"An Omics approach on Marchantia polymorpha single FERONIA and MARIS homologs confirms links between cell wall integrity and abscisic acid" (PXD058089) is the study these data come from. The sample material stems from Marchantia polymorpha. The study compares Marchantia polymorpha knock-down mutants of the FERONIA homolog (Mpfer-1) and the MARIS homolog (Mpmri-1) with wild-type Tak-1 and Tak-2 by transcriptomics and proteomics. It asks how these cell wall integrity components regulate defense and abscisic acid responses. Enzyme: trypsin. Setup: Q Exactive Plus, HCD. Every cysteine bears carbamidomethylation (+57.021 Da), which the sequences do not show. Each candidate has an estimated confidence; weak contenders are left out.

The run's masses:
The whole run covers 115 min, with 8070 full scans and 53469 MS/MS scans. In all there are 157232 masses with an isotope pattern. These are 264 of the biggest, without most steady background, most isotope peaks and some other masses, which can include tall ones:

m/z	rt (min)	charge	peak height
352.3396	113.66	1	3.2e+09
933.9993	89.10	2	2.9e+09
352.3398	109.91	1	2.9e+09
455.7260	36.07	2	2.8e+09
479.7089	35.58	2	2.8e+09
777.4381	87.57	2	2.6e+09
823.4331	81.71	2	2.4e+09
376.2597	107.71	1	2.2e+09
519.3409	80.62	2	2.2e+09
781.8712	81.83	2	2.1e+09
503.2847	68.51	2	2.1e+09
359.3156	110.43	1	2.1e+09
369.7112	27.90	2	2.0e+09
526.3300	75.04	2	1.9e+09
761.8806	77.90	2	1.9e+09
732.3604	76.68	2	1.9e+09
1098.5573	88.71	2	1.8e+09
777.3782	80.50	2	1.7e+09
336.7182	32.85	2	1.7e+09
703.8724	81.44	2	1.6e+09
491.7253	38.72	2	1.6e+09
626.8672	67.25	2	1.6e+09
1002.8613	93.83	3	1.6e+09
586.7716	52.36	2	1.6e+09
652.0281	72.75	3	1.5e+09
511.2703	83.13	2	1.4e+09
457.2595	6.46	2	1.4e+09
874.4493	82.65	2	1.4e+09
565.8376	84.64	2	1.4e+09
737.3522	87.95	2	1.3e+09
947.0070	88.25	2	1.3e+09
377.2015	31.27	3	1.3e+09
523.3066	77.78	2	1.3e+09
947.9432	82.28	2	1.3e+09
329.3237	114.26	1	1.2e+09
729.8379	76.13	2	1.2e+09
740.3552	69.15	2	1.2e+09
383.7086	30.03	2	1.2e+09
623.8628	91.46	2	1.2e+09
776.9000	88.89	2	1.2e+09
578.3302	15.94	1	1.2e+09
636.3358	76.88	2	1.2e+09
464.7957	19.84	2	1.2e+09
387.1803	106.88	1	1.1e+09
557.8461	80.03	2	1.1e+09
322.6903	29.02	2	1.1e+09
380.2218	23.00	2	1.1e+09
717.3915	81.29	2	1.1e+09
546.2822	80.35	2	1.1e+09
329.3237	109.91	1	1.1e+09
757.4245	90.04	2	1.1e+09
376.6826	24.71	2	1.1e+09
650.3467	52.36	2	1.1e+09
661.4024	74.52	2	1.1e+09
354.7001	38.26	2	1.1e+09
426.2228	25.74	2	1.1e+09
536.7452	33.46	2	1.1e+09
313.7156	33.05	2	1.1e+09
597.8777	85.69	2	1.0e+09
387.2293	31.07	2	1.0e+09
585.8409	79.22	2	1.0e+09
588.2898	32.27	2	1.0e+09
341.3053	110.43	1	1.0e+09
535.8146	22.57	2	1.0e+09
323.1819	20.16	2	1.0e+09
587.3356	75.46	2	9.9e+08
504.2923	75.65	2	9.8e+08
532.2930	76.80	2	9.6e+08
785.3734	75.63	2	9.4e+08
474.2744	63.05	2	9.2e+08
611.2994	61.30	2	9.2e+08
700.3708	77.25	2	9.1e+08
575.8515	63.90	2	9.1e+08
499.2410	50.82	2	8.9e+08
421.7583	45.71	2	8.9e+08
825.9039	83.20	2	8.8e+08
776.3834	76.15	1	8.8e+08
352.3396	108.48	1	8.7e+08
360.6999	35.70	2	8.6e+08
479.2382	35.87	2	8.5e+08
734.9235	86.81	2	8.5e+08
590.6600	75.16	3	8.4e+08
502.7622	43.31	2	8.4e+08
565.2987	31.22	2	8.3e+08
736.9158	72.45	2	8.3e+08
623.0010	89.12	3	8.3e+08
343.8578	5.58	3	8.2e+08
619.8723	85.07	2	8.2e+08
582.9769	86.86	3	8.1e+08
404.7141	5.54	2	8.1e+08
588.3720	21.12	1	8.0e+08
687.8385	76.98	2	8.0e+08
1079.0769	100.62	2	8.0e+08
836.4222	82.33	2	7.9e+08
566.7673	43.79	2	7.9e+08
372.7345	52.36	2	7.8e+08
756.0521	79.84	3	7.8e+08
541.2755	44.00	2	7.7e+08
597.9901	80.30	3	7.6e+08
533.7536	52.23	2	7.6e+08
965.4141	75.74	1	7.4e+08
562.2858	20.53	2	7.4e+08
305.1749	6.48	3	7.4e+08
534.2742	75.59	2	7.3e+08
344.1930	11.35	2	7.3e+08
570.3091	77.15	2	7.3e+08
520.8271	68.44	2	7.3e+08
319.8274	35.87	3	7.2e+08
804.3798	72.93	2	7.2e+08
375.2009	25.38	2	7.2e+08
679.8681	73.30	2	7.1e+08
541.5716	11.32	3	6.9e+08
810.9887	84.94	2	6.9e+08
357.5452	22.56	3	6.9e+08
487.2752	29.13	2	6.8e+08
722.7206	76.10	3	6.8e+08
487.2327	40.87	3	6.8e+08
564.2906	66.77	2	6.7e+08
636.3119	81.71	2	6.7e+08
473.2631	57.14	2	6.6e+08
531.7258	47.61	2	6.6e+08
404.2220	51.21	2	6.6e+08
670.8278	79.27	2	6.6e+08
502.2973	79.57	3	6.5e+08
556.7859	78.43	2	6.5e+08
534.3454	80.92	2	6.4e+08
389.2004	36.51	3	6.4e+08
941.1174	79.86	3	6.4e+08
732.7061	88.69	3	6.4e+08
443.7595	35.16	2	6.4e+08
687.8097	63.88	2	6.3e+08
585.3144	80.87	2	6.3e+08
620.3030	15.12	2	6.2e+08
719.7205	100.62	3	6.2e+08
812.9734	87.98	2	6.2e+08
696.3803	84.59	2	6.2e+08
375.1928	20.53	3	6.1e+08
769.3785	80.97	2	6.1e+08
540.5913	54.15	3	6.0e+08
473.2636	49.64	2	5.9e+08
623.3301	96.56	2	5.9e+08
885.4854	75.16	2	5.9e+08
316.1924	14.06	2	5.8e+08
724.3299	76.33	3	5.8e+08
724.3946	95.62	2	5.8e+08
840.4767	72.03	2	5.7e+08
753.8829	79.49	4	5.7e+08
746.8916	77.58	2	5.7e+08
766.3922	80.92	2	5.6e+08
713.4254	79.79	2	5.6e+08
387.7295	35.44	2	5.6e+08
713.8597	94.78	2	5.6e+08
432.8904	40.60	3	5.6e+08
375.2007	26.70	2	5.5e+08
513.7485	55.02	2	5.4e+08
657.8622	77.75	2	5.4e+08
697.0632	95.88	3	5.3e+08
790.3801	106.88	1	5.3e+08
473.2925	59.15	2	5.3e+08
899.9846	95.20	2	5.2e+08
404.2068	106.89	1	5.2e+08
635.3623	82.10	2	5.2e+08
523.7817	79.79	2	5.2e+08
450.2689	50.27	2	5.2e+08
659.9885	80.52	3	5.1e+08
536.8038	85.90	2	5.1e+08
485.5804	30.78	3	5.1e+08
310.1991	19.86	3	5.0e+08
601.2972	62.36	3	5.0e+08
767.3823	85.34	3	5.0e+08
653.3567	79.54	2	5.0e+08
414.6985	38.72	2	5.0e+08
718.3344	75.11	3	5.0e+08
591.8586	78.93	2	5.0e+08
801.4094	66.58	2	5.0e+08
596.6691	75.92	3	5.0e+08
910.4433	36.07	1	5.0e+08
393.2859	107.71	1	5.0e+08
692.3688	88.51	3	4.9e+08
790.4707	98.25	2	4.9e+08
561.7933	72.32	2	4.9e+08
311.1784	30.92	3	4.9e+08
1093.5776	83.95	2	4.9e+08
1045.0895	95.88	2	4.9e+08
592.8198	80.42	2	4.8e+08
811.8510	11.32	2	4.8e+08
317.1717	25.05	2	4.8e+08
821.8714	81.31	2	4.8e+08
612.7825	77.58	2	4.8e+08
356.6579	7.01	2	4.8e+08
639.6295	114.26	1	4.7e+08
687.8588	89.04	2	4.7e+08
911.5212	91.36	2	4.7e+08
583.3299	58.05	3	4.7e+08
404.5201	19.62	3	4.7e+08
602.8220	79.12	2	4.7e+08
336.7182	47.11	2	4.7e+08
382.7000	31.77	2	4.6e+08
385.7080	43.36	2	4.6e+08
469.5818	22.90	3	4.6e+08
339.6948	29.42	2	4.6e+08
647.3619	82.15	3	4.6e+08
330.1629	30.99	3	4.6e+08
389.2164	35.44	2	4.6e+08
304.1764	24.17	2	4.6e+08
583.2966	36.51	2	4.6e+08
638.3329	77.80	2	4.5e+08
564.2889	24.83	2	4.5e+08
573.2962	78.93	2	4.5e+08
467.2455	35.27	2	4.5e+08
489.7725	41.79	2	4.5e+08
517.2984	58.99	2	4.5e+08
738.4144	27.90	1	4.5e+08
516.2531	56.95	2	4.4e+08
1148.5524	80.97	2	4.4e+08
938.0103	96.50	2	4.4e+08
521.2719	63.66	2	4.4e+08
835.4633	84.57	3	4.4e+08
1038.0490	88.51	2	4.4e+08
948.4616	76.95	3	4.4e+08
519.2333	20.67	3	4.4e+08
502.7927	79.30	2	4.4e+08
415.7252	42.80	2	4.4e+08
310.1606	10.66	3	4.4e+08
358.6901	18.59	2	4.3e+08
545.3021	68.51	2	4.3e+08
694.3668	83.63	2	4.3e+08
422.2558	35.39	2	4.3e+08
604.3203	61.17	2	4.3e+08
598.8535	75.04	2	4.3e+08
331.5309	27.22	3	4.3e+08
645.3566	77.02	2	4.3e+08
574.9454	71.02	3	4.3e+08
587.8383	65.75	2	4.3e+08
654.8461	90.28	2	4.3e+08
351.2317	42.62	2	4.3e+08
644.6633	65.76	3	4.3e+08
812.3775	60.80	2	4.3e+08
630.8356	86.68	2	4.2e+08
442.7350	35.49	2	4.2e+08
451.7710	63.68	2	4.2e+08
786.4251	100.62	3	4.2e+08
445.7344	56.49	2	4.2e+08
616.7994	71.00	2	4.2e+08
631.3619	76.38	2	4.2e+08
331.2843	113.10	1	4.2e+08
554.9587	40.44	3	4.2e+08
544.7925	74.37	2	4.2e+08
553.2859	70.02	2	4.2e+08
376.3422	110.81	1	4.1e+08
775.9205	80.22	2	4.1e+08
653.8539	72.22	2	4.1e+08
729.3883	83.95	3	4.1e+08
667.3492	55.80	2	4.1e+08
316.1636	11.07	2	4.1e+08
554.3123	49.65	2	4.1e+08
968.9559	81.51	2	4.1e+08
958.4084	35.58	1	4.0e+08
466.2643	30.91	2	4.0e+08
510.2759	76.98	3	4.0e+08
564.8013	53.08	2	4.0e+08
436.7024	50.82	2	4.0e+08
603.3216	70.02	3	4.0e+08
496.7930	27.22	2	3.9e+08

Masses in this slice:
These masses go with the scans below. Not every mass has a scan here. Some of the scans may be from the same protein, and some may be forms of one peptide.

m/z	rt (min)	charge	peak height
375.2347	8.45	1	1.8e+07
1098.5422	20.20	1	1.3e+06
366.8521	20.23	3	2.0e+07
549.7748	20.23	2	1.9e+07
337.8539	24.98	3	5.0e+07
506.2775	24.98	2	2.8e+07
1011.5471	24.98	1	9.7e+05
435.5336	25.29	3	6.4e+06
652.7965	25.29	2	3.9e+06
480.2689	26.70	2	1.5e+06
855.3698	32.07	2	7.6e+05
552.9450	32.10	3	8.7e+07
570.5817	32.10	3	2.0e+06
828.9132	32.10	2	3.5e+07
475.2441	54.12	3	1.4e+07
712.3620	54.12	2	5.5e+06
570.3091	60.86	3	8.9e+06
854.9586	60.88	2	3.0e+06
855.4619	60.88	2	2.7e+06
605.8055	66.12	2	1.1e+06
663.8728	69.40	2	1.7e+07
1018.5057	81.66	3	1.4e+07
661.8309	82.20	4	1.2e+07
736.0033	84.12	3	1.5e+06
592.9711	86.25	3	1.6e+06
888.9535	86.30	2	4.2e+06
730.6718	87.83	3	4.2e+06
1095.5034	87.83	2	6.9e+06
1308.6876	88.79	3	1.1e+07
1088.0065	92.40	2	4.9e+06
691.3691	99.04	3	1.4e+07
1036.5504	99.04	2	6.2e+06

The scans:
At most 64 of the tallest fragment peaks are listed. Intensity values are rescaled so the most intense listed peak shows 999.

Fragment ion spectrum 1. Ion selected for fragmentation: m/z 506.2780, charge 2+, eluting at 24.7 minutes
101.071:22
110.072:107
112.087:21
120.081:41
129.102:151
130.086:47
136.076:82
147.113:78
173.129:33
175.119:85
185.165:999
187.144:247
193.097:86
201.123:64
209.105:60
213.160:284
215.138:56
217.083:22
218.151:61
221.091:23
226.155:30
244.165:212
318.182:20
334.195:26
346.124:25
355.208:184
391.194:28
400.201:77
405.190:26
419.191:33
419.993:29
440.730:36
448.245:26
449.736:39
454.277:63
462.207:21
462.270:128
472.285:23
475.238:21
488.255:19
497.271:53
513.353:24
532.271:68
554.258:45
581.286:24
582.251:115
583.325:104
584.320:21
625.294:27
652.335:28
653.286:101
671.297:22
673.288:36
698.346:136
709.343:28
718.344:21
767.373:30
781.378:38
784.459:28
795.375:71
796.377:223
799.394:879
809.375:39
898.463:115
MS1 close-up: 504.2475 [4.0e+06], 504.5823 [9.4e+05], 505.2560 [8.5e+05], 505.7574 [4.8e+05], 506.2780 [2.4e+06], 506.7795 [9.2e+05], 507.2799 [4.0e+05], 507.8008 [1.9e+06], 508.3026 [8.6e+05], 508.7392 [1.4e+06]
Call: LVTDEVHAK (almost certain, 99%)
Ions assigned:
185.165	a2+
799.394	y7+
213.160	b2+
355.208	y3+
129.102	y1-H2O+
698.346	y6+
898.463	y8+
110.072	imm H
583.325	y5+
147.113	y1+
400.201	y7++
201.123	y2-NH3+
454.277	y4+
218.151	y2+
209.105	HA internal
497.271	precursor-H2O++
130.086	y1-NH3+
449.736	y8++
781.378	y7-H2O+
440.730	y8-H2O++
391.194	y7-H2O++
346.124	TDE internal
217.083	TD internal

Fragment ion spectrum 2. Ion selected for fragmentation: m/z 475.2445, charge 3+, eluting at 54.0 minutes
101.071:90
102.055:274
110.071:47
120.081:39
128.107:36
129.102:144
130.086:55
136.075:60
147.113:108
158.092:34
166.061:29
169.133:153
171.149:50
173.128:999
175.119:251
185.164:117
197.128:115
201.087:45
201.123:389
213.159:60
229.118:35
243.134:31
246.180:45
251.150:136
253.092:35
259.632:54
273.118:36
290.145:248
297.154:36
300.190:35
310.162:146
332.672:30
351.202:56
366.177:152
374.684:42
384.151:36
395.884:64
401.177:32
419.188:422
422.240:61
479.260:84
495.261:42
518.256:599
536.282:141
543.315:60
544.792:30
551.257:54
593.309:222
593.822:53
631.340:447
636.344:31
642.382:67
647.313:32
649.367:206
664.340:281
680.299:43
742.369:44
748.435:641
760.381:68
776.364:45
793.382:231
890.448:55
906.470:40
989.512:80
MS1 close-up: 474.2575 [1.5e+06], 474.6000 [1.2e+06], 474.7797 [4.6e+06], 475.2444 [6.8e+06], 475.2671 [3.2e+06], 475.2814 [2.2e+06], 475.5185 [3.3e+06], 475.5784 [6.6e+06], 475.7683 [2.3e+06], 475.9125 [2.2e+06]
Call: LHDINAELVEDR (almost certain, 99%)
Ions assigned:
518.256	y4+
631.340	y5+
419.188	y3+
201.123	DI-CO internal
664.340	b6+
102.055	imm E
175.119	y1+
290.145	y2+
793.382	b7+
593.309	b5+
366.177	b3+
251.150	b2+
185.164	LV-CO internal
479.260	b4+
760.381	y6+
213.159	LV internal
259.632	y4++
110.071	imm H
201.087	AE internal
742.369	y6-H2O+
906.470	b8+
273.118	y2-NH3+
297.154	b5++
229.118	DI internal
253.092	HD internal
158.092	y1-NH3+
647.313	b6-NH3+
401.177	y3-H2O+
636.344	a6+
243.134	EL internal
332.672	b6++

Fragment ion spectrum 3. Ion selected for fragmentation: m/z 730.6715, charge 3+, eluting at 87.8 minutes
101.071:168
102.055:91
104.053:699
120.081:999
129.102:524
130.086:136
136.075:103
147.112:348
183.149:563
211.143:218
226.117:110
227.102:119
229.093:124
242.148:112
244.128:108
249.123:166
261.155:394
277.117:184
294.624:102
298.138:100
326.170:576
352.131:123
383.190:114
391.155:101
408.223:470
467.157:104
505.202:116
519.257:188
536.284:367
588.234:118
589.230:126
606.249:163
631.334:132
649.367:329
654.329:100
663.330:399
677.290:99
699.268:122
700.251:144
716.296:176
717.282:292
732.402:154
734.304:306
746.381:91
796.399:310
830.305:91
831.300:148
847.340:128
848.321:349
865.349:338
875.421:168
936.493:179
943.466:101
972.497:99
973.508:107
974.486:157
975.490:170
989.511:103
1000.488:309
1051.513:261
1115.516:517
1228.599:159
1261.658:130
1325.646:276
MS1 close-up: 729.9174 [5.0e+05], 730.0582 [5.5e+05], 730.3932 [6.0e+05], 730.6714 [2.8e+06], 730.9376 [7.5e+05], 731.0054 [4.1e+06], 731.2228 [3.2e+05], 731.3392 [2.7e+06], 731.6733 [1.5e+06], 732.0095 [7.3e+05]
Call: FENNTQMPLDGFM(+15.99)IQFNK (almost certain, 99%)
Ions assigned:
120.081	imm F
104.053	imm M
326.170	PLD internal
183.149	PL-CO internal
129.102	y1-H2O+
1115.516	y9+
408.223	y3+
663.330	y11++
261.155	y2+
536.284	y4+
848.321	b7-NH3+
147.112	y1+
865.349	b7+
649.367	y5+
796.399	y6+
1000.488	y8+
734.304	b6+
717.282	b6-NH3+
1325.646	y11+
1051.513	y9-CH4SO+
211.143	PL internal
519.257	y4-NH3+
277.117	b2+
936.493	y8-CH4SO+
716.296	b6-H2O+
101.071	imm Q
249.123	a2+
606.249	b5+
1228.599	y10+
732.402	y6-CH4SO+
130.086	y1-NH3+
631.334	y11-CH4SO++
1261.658	y11-CH4SO+
847.340	b7-H2O+
229.093	NN internal
352.131	GFM(+15.99) internal
588.234	b5-H2O+
505.202	b4+
383.190	PLDG internal
242.148	IQ internal
244.128	y2-NH3+
467.157	DGFM(+15.99) internal
391.155	b3+
943.466	y7+
654.329	y11-H2O++
677.290	PLDGFM(+15.99) internal
102.055	imm E

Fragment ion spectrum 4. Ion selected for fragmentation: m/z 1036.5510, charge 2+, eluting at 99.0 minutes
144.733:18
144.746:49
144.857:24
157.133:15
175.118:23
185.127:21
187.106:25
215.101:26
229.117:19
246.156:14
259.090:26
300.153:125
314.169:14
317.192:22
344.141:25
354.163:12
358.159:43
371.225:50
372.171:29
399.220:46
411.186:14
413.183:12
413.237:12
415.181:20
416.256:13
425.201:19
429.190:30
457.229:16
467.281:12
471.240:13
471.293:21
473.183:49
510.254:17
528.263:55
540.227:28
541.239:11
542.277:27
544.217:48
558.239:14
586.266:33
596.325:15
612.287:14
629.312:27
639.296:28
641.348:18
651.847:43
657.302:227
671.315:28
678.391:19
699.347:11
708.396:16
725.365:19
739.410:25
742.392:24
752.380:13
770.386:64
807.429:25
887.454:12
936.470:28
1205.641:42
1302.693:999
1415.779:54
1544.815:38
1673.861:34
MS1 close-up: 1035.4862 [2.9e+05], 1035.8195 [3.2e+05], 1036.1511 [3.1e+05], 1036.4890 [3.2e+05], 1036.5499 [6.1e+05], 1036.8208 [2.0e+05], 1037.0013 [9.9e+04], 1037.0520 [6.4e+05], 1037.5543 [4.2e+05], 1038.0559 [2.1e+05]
Call: ALDVEEIPGIVEEYVVAAR (almost certain, 99%)
Ions assigned:
1302.693	y12+
657.302	b6+
300.153	b3+
770.386	b7+
528.263	b5+
1415.779	y13+
371.225	a4+
473.183	DVEE internal
399.220	b4+
651.847	y12++
358.159	VEE internal
1205.641	y11+
1544.815	y14+
1673.861	y15+
372.171	EEI internal
639.296	b6-H2O+
936.470	y8+
629.312	a6+
259.090	EE internal
215.101	DV internal
344.141	DVE internal
807.429	y7+
187.106	DV-CO internal
742.392	a7+
175.118	y1+
317.192	y3+
185.127	b2+
229.117	LD internal
678.391	y6+
510.254	b5-H2O+
708.396	y13++
457.229	LDVE internal
157.133	a2+
246.156	y2+
471.240	VEEI internal
416.256	y4+
752.380	b7-H2O+
354.163	EEI-H2O internal

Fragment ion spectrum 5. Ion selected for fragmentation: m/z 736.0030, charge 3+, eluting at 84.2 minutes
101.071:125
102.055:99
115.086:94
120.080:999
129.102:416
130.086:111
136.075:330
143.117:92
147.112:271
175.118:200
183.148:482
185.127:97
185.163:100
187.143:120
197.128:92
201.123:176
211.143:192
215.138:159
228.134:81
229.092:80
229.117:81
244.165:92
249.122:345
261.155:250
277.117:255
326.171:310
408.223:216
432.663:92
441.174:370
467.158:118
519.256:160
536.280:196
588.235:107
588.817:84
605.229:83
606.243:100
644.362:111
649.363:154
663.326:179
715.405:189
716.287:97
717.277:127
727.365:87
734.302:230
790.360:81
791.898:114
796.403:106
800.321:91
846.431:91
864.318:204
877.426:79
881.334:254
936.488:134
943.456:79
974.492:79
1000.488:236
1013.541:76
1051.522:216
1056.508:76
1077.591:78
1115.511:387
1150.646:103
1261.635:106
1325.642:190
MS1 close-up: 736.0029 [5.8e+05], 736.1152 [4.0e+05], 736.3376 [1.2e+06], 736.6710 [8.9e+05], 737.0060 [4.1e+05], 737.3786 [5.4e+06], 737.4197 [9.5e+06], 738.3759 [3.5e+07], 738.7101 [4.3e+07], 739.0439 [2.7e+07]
Compared with scan 3, the neutral mass is about 15.99 Da heavier. Shared peaks include scan 3's y4+, y5+, y6+, y7+, y8+, y9+, y11+ and y11++. Shifted by that mass: that scan's b7+ to 881.334.
Call: FENNTQM(+15.99)PLDGFM(+15.99)IQFNK (almost certain, 99%)
Ions assigned:
120.080	imm F
183.148	PL-CO internal
129.102	y1-H2O+
1115.511	y9+
249.122	a2+
326.171	PLD internal
147.112	y1+
277.117	b2+
881.334	b7+
261.155	y2+
1000.488	y8+
734.302	b6+
408.223	y3+
864.318	b7-NH3+
536.280	y4+
211.143	PL internal
1325.642	y11+
663.326	y11++
201.123	LD-CO internal
519.256	y4-NH3+
649.363	y5+
936.488	y8-CH4SO+
717.277	b6-NH3+
101.071	imm Q
467.158	DGFM(+15.99) internal
130.086	y1-NH3+
588.235	b5-H2O+
796.403	y6+
606.243	b5+
102.055	imm E
716.287	b6-H2O+
229.117	LD internal
229.092	NN internal
943.456	y7+

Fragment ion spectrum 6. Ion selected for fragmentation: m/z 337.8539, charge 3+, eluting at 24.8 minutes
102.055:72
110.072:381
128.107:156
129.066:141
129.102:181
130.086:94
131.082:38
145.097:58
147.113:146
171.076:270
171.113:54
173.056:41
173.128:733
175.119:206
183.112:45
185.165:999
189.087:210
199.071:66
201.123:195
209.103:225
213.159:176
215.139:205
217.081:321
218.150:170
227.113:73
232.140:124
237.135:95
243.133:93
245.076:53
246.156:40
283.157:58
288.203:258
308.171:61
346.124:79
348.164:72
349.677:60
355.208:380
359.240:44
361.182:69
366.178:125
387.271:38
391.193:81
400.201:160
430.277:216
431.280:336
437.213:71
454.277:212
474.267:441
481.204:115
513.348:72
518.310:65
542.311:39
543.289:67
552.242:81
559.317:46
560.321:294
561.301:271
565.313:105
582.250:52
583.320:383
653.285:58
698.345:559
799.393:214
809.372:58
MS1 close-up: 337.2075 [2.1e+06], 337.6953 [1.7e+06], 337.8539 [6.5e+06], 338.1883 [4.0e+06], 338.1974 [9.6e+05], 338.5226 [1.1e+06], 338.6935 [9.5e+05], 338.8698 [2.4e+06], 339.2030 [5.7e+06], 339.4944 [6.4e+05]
Same neutral mass as scan 1, in a different charge state and at about the same time. Shared peaks include that scan's y1+, y2+, y3+, y4+, y5+, y6+, y7+ and y7++.
Call: LVTDEVHAK (almost certain, 99%)
Ions assigned:
185.165	a2+
698.345	y6+
583.320	y5+
110.072	imm H
355.208	y3+
217.081	TD internal
209.103	HA internal
799.393	y7+
454.277	y4+
189.087	TD-CO internal
201.123	y2-NH3+
129.102	y1-H2O+
213.159	b2+
218.150	y2+
400.201	y7++
147.113	y1+
366.178	EVH internal
481.204	DEVH internal
565.313	y5-H2O+
237.135	VH internal
130.086	y1-NH3+
391.193	y7-H2O++
346.124	TDE internal
348.164	EVH-H2O internal
102.055	imm E
437.213	EVHA internal
199.071	TD-H2O internal
308.171	VHA internal
349.677	y6++
283.157	y5-H2O++
245.076	DE internal

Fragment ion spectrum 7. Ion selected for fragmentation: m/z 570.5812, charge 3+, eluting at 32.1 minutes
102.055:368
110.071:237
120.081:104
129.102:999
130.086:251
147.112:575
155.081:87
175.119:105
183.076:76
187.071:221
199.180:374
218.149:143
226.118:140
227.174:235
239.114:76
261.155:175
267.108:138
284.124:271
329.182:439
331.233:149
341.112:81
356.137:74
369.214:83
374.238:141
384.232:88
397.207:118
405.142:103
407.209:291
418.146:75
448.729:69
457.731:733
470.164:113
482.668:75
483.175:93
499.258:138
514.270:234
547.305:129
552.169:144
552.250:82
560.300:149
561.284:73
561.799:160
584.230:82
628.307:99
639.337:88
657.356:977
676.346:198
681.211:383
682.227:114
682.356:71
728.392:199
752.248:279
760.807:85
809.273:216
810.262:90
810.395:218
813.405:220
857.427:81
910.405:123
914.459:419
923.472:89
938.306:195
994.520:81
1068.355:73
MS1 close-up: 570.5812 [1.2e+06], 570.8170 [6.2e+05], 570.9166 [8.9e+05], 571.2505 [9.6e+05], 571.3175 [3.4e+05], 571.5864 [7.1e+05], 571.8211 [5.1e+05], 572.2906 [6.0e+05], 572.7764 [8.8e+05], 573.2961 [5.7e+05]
Call: LRNDEATEAPGEINK with an iron(III) ion in place of three protons (+52.911 Da) (unlocalised) (highly likely, 90%)
Ions assigned:
129.102	y1-H2O+
657.356	y6+
147.112	y1+
329.182	y6++
681.211	b5+
102.055	imm E
752.248	b6+
284.124	PGE internal
130.086	y1-NH3+
728.392	y7+
261.155	y2+
560.300	y5+
552.169	b4+
374.238	y3+
226.118	APG internal
397.207	PGEI internal
639.337	y6-H2O+
384.232	b3+
341.112	b5++
857.427	y8+
482.668	b8-H2O++
418.146	b7-H2O++

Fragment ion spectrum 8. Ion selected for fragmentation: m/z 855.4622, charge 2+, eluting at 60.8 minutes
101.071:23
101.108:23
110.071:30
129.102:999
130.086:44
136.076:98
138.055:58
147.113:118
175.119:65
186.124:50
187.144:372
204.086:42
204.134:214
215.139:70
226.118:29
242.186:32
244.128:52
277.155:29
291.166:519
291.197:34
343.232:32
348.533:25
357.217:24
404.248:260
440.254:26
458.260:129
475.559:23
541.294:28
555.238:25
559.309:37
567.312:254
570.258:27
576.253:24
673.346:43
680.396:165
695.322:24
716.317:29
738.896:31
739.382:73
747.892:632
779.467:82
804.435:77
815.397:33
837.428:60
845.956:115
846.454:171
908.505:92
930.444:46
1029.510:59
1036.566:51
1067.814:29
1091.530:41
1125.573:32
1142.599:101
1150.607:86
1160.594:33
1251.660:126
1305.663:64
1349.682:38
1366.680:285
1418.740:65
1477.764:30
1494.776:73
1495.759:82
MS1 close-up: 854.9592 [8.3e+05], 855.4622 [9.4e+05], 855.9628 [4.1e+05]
Call: TLKDTNQEVLYLSGK via the M+1 peak (almost certain, 99%)
Ions assigned:
129.102	y1-H2O+
747.892	y13++
291.166	y3+
187.144	a2+
1366.680	y12+
404.248	y4+
567.312	y5+
204.134	y2+
846.454	precursor-NH3++
680.396	y6+
458.260	b4+
1251.660	y11+
147.113	y1+
845.956	precursor-H2O++
1142.599	b10+
136.076	imm Y
908.505	y8+
1150.607	y10+
779.467	y7+
804.435	y14++
739.382	y13-NH3++
1494.776	y13+
215.139	b2+
1418.740	b12+
1305.663	b11+
1029.510	b9+
244.128	KD internal
1036.566	y9+
186.124	y2-H2O+
930.444	b8+
130.086	y1-NH3+
673.346	b6+
559.309	b5+
343.232	b3+
242.186	LK internal
1125.573	b10-NH3+
738.896	y13-H2O++
1477.764	y13-NH3+
277.155	LY internal
541.294	b5-H2O+
440.254	b4-H2O+
101.108	imm K
101.071	imm Q

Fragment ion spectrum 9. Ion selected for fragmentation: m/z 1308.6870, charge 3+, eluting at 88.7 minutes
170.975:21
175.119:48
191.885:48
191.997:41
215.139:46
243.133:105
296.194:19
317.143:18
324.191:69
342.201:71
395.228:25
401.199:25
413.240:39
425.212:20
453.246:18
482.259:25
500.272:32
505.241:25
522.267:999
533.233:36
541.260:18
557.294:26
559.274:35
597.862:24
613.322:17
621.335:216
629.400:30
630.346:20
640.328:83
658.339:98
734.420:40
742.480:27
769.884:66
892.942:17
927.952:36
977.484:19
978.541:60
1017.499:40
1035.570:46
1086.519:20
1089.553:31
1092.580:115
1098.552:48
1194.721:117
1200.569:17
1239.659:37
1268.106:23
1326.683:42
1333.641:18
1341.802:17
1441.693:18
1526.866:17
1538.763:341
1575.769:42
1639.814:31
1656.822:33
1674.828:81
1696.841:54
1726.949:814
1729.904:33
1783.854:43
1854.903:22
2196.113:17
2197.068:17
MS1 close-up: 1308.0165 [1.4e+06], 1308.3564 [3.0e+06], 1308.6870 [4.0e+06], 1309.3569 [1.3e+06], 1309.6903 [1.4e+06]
Call: none found

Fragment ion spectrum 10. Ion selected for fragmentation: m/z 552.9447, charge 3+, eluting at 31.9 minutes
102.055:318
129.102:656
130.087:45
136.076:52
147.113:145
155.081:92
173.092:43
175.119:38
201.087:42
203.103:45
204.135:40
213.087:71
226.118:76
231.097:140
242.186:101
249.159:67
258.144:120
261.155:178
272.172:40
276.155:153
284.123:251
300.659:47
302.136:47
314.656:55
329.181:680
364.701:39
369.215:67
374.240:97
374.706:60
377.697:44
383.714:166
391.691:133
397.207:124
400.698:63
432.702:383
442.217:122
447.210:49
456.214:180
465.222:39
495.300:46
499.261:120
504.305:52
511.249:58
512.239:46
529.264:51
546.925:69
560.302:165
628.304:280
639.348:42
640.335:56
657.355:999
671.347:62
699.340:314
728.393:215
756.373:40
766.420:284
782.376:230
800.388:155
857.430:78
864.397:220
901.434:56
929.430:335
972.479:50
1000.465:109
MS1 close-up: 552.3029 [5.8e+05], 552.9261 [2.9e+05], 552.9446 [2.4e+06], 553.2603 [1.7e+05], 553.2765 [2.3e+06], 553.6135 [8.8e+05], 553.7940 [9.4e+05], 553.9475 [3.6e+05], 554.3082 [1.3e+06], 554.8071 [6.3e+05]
Against scan 7, the neutral mass is about 52.91 Da lighter. Shared peaks include that scan's y1+, y2+, y3+, y5+, y6+, y6++, y7+ and y8+. Shifted by that mass, divided by the ion's charge: scan 7's b4+ to 499.261, b5+ to 628.304, b5++ to 314.656, b6+ to 699.340.
Call: LRNDEATEAPGEINK (almost certain, 99%)
Ions assigned:
657.355	y6+
329.181	y6++
129.102	y1-H2O+
929.430	b8+
102.055	imm E
699.340	b6+
628.304	b5+
284.123	PGE internal
782.376	b7-H2O+
728.393	y7+
456.214	b8-H2O++
261.155	y2+
560.302	y5+
800.388	b7+
147.113	y1+
231.097	TE internal
391.691	b7-H2O++
397.207	PGEI internal
499.261	b4+
1000.465	b9+
374.240	y3+
155.081	PG internal
857.430	y8+
226.118	APG internal
213.087	TE-H2O internal
400.698	b7++
671.347	a6+
511.249	PGEIN internal
901.434	a8+
640.335	y6-NH3+
314.656	b5++
972.479	a9+
302.136	EAT internal
203.103	TE-CO internal
130.087	y1-NH3+
173.092	AT internal
639.348	y6-H2O+
201.087	EA internal
364.701	y7++
465.222	b8++

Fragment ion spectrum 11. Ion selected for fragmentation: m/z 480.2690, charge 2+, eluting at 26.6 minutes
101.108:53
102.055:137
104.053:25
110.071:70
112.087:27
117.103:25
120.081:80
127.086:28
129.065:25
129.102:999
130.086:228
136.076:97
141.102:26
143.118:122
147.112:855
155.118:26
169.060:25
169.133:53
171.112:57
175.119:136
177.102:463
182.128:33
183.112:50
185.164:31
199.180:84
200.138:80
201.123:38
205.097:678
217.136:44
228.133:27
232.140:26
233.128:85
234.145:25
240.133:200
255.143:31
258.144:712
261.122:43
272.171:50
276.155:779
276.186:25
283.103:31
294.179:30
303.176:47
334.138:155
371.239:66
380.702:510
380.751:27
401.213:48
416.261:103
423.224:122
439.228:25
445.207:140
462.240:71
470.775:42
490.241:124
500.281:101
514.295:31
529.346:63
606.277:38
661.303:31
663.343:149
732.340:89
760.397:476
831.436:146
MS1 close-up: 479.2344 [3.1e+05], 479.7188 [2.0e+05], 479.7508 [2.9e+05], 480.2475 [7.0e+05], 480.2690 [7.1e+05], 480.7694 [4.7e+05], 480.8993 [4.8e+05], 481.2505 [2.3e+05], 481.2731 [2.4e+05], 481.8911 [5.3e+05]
Call: KAPYEVPR (almost certain, 99%)
Ions assigned:
380.702	y6++
760.397	y6+
663.343	y5+
831.436	y7+
102.055	imm E
175.119	y1+
500.281	y4+
136.076	imm Y
200.138	b2+
371.239	y3+
101.108	a1+
183.112	b2-NH3+
272.171	y2+
182.128	b2-H2O+
255.143	y2-NH3+
112.087	imm R-NH3

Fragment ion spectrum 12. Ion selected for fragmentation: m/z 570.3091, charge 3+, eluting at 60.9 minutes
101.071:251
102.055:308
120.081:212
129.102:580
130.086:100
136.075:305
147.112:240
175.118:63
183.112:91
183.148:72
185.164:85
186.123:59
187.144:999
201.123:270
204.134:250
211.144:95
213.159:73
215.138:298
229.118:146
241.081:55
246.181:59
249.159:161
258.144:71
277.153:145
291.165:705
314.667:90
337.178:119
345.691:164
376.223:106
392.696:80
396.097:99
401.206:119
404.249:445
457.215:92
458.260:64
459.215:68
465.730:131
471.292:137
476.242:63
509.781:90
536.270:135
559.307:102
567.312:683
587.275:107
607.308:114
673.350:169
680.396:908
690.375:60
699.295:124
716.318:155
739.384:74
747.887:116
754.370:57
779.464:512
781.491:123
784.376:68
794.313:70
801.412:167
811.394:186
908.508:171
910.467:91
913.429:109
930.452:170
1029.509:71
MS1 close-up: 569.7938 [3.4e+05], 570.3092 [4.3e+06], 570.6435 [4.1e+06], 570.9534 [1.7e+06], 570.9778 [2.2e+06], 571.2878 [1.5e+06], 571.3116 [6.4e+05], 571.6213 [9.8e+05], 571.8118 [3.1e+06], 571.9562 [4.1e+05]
Call: TLKDTNQEVLYLSGK (almost certain, 99%)
Ions assigned:
187.144	a2+
680.396	y6+
291.165	y3+
567.312	y5+
129.102	y1-H2O+
779.464	y7+
404.249	y4+
102.055	imm E
136.075	imm Y
215.138	b2+
201.123	LS internal
101.071	imm Q
204.134	y2+
147.112	y1+
908.508	y8+
930.452	b8+
673.350	b6+
801.412	b7+
249.159	LY-CO internal
229.118	EV internal
277.153	LY internal
465.730	b8++
401.206	b7++
337.178	b6++
747.887	y13++
913.429	b8-NH3+
376.223	VLY internal
559.307	b5+
130.086	y1-NH3+
457.215	b8-NH3++
183.112	LS-H2O internal
509.781	y9-H2O++
185.164	VL-CO internal
392.696	b7-NH3++
739.384	y13-NH3++
213.159	VL internal
1029.509	b9+
258.144	LSG internal
784.376	b7-NH3+
458.260	b4+
186.123	y2-H2O+

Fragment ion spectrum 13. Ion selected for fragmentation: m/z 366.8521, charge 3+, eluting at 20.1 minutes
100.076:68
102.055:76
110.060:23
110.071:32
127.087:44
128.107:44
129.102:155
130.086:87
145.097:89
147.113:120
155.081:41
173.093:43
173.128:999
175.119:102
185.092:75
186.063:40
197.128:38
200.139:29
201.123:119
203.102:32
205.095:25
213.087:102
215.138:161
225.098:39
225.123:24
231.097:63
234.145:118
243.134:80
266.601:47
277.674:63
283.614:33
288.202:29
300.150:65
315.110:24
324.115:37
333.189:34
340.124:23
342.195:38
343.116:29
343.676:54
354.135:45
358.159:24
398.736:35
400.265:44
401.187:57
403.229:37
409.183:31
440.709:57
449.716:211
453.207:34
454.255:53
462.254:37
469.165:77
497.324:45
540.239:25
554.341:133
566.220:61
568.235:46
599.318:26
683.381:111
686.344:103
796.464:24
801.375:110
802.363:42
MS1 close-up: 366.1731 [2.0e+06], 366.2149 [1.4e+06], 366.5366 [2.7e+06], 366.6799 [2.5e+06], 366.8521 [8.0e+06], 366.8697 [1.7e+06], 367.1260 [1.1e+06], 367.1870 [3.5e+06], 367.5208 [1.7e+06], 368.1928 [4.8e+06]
Call: SLPDSHEVSK (almost certain, 99%)
Ions assigned:
173.128	a2+
449.716	y8++
129.102	y1-H2O+
147.113	y1+
201.123	b2+
234.145	y2+
801.375	y7+
686.344	y6+
213.087	PD internal
130.086	y1-NH3+
469.165	DSHE internal
102.055	imm E
185.092	PD-CO internal
566.220	PDSHE internal
401.187	y7++
440.709	y8-H2O++
343.676	y6++
225.098	SH internal
462.254	y4+
453.207	SHEV internal
110.071	imm H
599.318	y5+
340.124	DSH internal

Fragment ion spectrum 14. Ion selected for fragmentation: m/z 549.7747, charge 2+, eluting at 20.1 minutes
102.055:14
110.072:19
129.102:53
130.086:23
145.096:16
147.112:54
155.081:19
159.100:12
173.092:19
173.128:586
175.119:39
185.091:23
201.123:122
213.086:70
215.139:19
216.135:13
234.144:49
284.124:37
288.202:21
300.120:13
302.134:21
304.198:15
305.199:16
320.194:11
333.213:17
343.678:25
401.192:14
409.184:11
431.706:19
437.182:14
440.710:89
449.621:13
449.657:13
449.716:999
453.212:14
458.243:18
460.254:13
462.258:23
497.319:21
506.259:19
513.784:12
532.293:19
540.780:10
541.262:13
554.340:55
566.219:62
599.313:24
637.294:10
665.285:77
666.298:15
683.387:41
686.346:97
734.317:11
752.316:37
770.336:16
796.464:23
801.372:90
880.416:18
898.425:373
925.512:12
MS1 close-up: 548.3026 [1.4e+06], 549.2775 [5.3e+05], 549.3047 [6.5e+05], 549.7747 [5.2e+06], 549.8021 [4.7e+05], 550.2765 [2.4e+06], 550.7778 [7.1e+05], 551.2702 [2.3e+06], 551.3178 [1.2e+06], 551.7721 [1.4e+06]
The same neutral mass as scan 13, in a different charge state and at about the same time. The peaks in common include scan 13's y2+, y4+, y5+, y6+, y6++, y7+, y7++ and y8++.
Call: SLPDSHEVSK (almost certain, 99%)
Ions assigned:
449.716	y8++
173.128	a2+
898.425	y8+
201.123	b2+
686.346	y6+
801.372	y7+
440.710	y8-H2O++
665.285	PDSHEV internal
213.086	PD internal
566.219	PDSHE internal
147.112	y1+
129.102	y1-H2O+
234.144	y2+
343.678	y6++
599.313	y5+
130.086	y1-NH3+
462.258	y4+
185.091	PD-CO internal
110.072	imm H
506.259	y9++
880.416	y8-H2O+
333.213	y3+
102.055	imm E
453.212	SHEV internal
401.192	y7++
541.262	precursor-NH3++
216.135	y2-H2O+
300.120	PDS internal
637.294	b6+

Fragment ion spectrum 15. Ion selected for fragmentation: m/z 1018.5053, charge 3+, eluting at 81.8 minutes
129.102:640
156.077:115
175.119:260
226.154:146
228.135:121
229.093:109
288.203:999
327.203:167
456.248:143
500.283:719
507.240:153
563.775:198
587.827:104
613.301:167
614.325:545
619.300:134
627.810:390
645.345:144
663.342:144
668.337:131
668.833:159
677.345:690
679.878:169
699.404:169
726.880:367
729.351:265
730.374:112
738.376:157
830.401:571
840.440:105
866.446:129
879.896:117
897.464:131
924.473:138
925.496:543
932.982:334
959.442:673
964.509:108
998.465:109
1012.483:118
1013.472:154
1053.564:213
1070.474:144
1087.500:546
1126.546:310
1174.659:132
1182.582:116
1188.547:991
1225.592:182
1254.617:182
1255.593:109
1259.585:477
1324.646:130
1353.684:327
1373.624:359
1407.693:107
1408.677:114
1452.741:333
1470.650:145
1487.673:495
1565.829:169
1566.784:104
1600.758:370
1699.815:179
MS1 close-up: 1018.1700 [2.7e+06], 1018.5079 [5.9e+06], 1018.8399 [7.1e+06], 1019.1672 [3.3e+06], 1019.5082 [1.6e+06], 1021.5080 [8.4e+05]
Call: KPTEGPQQM(+15.99)IQVVLNNATQETDNPDLR via the M+1 peak (almost certain, 99%)
Ions assigned:
288.203	y2+
1188.547	y10+
500.283	y4+
677.345	b12++
959.442	y8+
830.401	y7+
1087.500	y9+
614.325	y5+
1487.673	y13+
1259.585	y11+
627.810	b11++
1600.758	y14+
726.880	b13++
1373.624	y12+
932.982	b17++
1452.741	b13+
1353.684	b12+
1126.546	b10+
729.351	y6+
175.119	y1+
563.775	b10++
1254.617	b11+
1699.815	y15+
1565.829	b14+
327.203	b3+
668.833	b12-NH3++
738.376	b7+
1013.472	b9+
507.240	b9++
226.154	b2+
1470.650	y13-NH3+
1070.474	y9-NH3+
456.248	b4+
924.473	b17-NH3++
619.300	b11-NH3++
668.337	b12-H2O++
897.464	b16++
866.446	b8+
228.135	QV internal
1012.483	precursor-NH3+++
229.093	NN internal
840.440	b15++

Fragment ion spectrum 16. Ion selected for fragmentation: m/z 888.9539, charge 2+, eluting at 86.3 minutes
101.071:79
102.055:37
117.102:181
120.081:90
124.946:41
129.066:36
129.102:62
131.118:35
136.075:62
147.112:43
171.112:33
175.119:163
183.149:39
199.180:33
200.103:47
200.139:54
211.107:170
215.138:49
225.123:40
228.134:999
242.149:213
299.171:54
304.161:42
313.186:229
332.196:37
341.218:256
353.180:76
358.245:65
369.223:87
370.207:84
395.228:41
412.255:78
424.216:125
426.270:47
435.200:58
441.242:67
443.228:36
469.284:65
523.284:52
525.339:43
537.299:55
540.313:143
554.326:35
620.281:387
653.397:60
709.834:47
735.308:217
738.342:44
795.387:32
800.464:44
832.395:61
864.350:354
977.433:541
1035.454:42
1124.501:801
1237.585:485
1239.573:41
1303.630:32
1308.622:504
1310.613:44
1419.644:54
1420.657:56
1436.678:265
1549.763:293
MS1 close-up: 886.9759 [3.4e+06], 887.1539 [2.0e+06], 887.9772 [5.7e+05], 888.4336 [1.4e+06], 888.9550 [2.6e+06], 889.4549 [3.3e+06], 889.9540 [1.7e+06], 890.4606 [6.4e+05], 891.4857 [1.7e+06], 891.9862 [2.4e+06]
Call: VQLQALFLEDGQMER (almost certain, 99%)
Ions assigned:
228.134	b2+
1124.501	y9+
977.433	y8+
1308.622	y11+
1237.585	y10+
620.281	y5+
864.350	y7+
1549.763	y13+
1436.678	y12+
341.218	b3+
313.186	LQA internal
735.308	y6+
242.149	QL internal
211.107	b2-NH3+
175.119	y1+
540.313	b5+
120.081	imm F
370.207	QLQ internal
101.071	imm Q
441.242	QLQA internal
653.397	b6+
435.200	y3+
1420.657	y12-NH3+ M+1
1419.644	y12-NH3+
200.139	a2+
523.284	b5-NH3+
200.103	QA internal
709.834	y12-H2O++
426.270	LQAL internal
800.464	b7+
304.161	y2+
332.196	ALF internal
102.055	imm E

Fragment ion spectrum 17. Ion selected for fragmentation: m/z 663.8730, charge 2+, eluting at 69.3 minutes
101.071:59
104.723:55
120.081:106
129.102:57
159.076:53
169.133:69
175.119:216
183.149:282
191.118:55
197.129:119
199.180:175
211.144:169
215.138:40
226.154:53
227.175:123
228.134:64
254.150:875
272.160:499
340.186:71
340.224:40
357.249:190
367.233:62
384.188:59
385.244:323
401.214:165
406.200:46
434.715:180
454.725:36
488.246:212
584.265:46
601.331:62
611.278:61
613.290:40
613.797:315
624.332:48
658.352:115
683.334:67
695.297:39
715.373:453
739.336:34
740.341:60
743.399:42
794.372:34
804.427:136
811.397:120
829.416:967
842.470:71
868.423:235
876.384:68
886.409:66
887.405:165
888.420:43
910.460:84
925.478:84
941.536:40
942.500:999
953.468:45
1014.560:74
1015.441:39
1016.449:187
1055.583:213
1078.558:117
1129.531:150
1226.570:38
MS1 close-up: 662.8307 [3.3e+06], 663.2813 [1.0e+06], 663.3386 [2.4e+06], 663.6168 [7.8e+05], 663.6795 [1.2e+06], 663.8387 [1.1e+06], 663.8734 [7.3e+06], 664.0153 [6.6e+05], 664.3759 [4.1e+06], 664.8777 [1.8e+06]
Call: GTLIINGGLSPER (almost certain, 99%)
Ions assigned:
942.500	y9+
829.416	y8+
254.150	b3-H2O+
272.160	b3+
715.373	y7+
385.244	b4+
175.119	y1+
1055.583	y10+
488.246	y4+
357.249	a4+
199.180	LI-CO internal
401.214	y3+
227.175	LI internal
197.129	TL-H2O internal
658.352	y6+
925.478	y9-NH3+
228.134	IN internal
601.331	y5+
367.233	b4-H2O+
384.188	y3-NH3+
159.076	b2+
215.138	TL internal

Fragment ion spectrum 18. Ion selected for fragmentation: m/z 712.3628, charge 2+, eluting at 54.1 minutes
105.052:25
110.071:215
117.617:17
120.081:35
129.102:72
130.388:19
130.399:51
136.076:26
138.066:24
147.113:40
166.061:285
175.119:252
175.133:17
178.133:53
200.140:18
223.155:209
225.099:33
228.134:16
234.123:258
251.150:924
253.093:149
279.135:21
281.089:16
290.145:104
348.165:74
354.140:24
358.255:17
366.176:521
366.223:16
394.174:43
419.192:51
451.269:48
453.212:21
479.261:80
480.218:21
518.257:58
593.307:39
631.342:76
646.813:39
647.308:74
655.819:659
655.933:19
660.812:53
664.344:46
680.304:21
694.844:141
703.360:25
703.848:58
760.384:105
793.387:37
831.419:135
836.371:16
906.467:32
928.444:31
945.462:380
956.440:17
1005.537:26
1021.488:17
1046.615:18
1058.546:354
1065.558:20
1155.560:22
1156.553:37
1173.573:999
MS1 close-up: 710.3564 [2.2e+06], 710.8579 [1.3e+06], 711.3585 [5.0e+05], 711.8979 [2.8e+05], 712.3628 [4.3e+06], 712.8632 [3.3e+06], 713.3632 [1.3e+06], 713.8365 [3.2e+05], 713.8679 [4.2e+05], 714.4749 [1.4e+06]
The same neutral mass as scan 2, in a different charge state and at about the same time. The peaks in common include that scan's b7+, b8+, y1+, y2+, y3+, y4+, y5+ and y6+.
Call: LHDINAELVEDR (almost certain, 99%)
Ions assigned:
1173.573	y10+
251.150	b2+
655.819	y11++
366.176	b3+
945.462	y8+
1058.546	y9+
175.119	y1+
110.071	imm H
223.155	a2+
253.093	HD internal
831.419	y7+
760.384	y6+
290.145	y2+
479.261	b4+
631.342	y5+
647.308	b6-NH3+
348.165	b3-H2O+
518.257	y4+
703.848	precursor-NH3++
419.192	y3+
451.269	a4+
664.344	b6+
593.307	b5+
646.813	y11-H2O++
793.387	b7+
1156.553	y10-NH3+
225.099	HD-CO internal
906.467	b8+
928.444	y8-NH3+
1005.537	b9+
703.360	precursor-H2O++
1155.560	y10-H2O+
480.218	HDIN internal
200.140	IN-CO internal
228.134	IN internal

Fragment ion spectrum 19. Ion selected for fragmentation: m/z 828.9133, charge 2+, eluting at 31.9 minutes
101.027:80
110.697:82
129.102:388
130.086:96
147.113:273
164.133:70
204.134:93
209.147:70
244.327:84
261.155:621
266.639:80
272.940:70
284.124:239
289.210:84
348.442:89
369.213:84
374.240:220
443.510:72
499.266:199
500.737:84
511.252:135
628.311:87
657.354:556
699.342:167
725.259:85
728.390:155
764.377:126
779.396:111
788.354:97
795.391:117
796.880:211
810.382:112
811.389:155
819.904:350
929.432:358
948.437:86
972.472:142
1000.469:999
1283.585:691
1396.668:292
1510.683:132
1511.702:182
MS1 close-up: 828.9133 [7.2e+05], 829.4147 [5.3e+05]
Same neutral mass as scan 10, in a different charge state and at about the same time. Recurring here: scan 10's b6+, b8+, b9+, y1+, y2+, y3+, y6+ and y7+.
Call: LRNDEATEAPGEINK (almost certain, 99%)
Ions assigned:
1000.469	b9+
1283.585	b12+
261.155	y2+
657.354	y6+
129.102	y1-H2O+
929.432	b8+
819.904	precursor-H2O++
1396.668	b13+
147.113	y1+
284.124	PGE internal
374.240	y3+
499.266	b4+
699.342	b6+
728.390	y7+
972.472	a9+
511.252	PGEIN internal
130.086	y1-NH3+
628.311	b5+
500.737	b9++

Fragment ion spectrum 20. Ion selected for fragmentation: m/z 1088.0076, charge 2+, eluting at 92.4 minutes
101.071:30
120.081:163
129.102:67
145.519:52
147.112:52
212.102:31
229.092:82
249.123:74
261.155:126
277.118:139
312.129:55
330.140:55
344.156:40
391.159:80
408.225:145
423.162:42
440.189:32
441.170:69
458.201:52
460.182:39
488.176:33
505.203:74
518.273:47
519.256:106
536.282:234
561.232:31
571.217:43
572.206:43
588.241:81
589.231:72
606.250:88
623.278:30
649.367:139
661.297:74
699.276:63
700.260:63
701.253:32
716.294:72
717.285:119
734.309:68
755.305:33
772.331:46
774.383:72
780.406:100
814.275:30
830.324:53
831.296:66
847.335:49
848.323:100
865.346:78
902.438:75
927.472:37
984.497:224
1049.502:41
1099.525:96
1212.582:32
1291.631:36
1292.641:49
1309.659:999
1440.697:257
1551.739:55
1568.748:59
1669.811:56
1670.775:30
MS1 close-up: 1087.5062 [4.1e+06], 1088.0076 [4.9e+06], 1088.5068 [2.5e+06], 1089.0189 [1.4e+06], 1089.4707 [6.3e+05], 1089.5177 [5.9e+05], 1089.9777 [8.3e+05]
Call: FENNTQMPLDGFMIQFNK via the M+1 peak (almost certain, 99%)
Ions assigned:
1309.659	y11+
1440.697	y12+
536.282	y4+
984.497	y8+
120.081	imm F
408.225	y3+
649.367	y5+
277.118	b2+
261.155	y2+
717.285	b6-NH3+
519.256	y4-NH3+
780.406	y6+
848.323	b7-NH3+
1099.525	y9+
606.250	b5+
229.092	NN internal
588.241	b5-H2O+
391.159	b3+
865.346	b7+
249.123	a2+
661.297	PLDGFM internal
505.203	b4+
716.294	b6-H2O+
734.309	b6+
129.102	y1-H2O+
1568.748	y13+
1669.811	y14+
1551.739	y13-NH3+
312.129	NNT-H2O internal
330.140	NNT internal
147.112	y1+
458.201	NNTQ internal
847.335	b7-H2O+
1292.641	y11-NH3+
518.273	y4-H2O+
344.156	NTQ internal
927.472	y7+
488.176	b4-NH3+
101.071	imm Q

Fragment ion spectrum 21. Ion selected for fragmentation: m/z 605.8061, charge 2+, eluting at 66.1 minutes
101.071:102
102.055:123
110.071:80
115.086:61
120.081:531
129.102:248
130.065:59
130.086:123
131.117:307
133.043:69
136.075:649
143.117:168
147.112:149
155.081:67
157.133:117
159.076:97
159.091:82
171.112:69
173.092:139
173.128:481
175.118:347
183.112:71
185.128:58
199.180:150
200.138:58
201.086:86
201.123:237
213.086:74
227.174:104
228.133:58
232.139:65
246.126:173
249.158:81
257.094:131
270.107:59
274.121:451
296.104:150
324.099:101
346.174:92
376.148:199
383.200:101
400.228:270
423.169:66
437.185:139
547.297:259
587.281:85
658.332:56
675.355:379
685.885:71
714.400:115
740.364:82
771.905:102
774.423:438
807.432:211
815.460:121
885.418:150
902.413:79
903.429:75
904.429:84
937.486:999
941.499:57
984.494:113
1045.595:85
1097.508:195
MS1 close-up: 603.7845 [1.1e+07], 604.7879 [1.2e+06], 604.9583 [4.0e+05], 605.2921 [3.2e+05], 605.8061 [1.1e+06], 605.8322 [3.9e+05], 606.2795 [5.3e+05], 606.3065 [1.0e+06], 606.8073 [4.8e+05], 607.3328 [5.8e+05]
Call: ICYVQFPQR (almost certain, 99%)
Ions assigned:
937.486	y7+
136.075	imm Y
120.081	imm F
274.121	b2+
774.423	y6+
675.355	y5+
175.118	y1+
400.228	y3+
547.297	y4+
1097.508	y8+
246.126	a2+
296.104	CY-CO internal
437.185	b3+
101.071	imm Q
324.099	CY internal
383.200	y3-NH3+
133.043	imm C(cam)
423.169	CYV internal
200.138	VQ-CO internal
228.133	VQ internal
658.332	y5-NH3+

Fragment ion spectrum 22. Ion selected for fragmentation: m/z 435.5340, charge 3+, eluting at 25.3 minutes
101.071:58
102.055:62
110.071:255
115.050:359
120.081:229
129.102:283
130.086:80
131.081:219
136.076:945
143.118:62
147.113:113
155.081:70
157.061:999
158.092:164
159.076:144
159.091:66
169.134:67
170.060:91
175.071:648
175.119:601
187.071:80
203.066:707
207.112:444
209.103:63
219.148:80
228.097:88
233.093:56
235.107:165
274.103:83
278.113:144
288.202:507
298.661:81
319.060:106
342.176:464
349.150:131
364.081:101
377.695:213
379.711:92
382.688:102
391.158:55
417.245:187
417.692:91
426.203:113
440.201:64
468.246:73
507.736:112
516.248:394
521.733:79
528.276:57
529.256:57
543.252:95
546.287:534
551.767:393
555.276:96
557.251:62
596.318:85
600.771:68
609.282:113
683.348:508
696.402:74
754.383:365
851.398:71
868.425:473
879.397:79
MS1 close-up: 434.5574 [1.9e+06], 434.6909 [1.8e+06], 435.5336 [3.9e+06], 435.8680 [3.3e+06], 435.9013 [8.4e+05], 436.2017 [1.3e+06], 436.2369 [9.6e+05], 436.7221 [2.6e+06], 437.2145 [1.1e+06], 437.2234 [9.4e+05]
Call: SDAYNAHEEIR (almost certain, 99%)
Ions assigned:
136.076	imm Y
203.066	b2+
175.071	a2+
175.119	y1+
546.287	y4+
683.348	y5+
288.202	y2+
868.425	y7+
342.176	y5++
207.112	AY-CO internal
516.248	y8++
551.767	y9++
754.383	y6+
110.071	imm H
377.695	y6++
417.245	y3+
235.107	AY internal
158.092	y1-NH3+
159.076	DA-CO internal
278.113	YN internal
349.150	AYN internal
609.282	y10++
426.203	y7-NH3++
507.736	y8-NH3++
543.252	y9-NH3++
274.103	b3+
187.071	DA internal
851.398	y7-NH3+
600.771	y10-NH3++
209.103	AH internal
102.055	imm E
529.256	y4-NH3+
528.276	y4-H2O+

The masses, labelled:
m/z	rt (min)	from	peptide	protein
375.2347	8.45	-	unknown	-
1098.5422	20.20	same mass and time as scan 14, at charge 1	SLPDSHEVSK	Beta-adaptin-like protein (A0A176WKW5)
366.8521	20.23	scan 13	SLPDSHEVSK	Beta-adaptin-like protein (A0A176WKW5)
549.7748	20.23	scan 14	SLPDSHEVSK	Beta-adaptin-like protein (A0A176WKW5)
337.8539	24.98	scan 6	LVTDEVHAK	NADH:flavin oxidoreductase/NADH oxidase N-terminal domain-containing protein (A0AAF6BGP0)
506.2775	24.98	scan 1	LVTDEVHAK	NADH:flavin oxidoreductase/NADH oxidase N-terminal domain-containing protein (A0AAF6BGP0)
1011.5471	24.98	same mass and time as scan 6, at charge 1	LVTDEVHAK	NADH:flavin oxidoreductase/NADH oxidase N-terminal domain-containing protein (A0AAF6BGP0)
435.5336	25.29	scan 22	SDAYNAHEEIR	Uncharacterized protein (A0A176WP54)
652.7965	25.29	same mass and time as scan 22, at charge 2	SDAYNAHEEIR	Uncharacterized protein (A0A176WP54)
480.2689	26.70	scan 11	KAPYEVPR	NADH:flavin oxidoreductase/NADH oxidase N-terminal domain-containing protein (A0AAF6BGP0)
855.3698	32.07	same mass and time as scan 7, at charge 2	LRNDEATEAPGEINK, carrying an iron(III) ion in place of three protons (+52.911 Da) at an undetermined site	NADH:flavin oxidoreductase/NADH oxidase N-terminal domain-containing protein (A0AAF6BGP0)
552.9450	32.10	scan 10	LRNDEATEAPGEINK	NADH:flavin oxidoreductase/NADH oxidase N-terminal domain-containing protein (A0AAF6BGP0)
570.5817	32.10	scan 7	LRNDEATEAPGEINK, carrying an iron(III) ion in place of three protons (+52.911 Da) at an undetermined site	NADH:flavin oxidoreductase/NADH oxidase N-terminal domain-containing protein (A0AAF6BGP0)
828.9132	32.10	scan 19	LRNDEATEAPGEINK	NADH:flavin oxidoreductase/NADH oxidase N-terminal domain-containing protein (A0AAF6BGP0)
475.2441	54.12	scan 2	LHDINAELVEDR	Beta-adaptin-like protein (A0A176WKW5)
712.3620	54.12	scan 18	LHDINAELVEDR	Beta-adaptin-like protein (A0A176WKW5)
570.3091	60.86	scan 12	TLKDTNQEVLYLSGK	Beta-adaptin-like protein (A0A176WKW5)
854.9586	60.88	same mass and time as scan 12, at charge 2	TLKDTNQEVLYLSGK	Beta-adaptin-like protein (A0A176WKW5)
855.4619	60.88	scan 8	TLKDTNQEVLYLSGK via the M+1 peak	Beta-adaptin-like protein (A0A176WKW5)
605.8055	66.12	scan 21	ICYVQFPQR	Uncharacterized protein (A0A176WP54)
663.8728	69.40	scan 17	GTLIINGGLSPER	NADH:flavin oxidoreductase/NADH oxidase N-terminal domain-containing protein (A0AAF6BGP0)
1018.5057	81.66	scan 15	KPTEGPQQM(+15.99)IQVVLNNATQETDNPDLR via the M+1 peak	Beta-adaptin-like protein (A0A176WKW5)
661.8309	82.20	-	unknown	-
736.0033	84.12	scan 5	FENNTQM(+15.99)PLDGFM(+15.99)IQFNK	Beta-adaptin-like protein (A0A176WKW5)
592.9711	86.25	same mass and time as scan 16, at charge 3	VQLQALFLEDGQMER	Beta-adaptin-like protein (A0A176WKW5)
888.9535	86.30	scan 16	VQLQALFLEDGQMER	Beta-adaptin-like protein (A0A176WKW5)
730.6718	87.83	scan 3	FENNTQMPLDGFM(+15.99)IQFNK	Beta-adaptin-like protein (A0A176WKW5)
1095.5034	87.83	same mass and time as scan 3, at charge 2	FENNTQMPLDGFM(+15.99)IQFNK	Beta-adaptin-like protein (A0A176WKW5)
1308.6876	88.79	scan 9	unknown	-
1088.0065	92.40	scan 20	FENNTQMPLDGFMIQFNK via the M+1 peak	Beta-adaptin-like protein (A0A176WKW5)
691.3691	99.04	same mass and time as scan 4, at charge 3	ALDVEEIPGIVEEYVVAAR	NADH:flavin oxidoreductase/NADH oxidase N-terminal domain-containing protein (A0AAF6BGP0)
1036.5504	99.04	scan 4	ALDVEEIPGIVEEYVVAAR	NADH:flavin oxidoreductase/NADH oxidase N-terminal domain-containing protein (A0AAF6BGP0)

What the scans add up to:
- Scans 1, 4, 6, 7, 10, 11, 17 and 19: 5 peptides of NADH:flavin oxidoreductase/NADH oxidase N-terminal domain-containing protein (Mp_5g09670, A0AAF6BGP0). These scans cover residues 29-43, 87-95, 140-166 and 302-314 of its 386 residues.
- Scans 2, 3, 5, 8, 12, 13, 14, 15, 16, 18 and 20: 6 peptides of Beta-adaptin-like protein (AXG93_1200s1350, A0A176WKW5). These scans cover residues 150-161, 495-521, 719-736, 797-811, 820-829 and 858-872 of its 916 residues.
- Scans 21 and 22: 2 peptides of Uncharacterized protein (AXG93_593s1040, A0A176WP54). These scans cover residues 533-543 and 693-701 of its 1183 residues.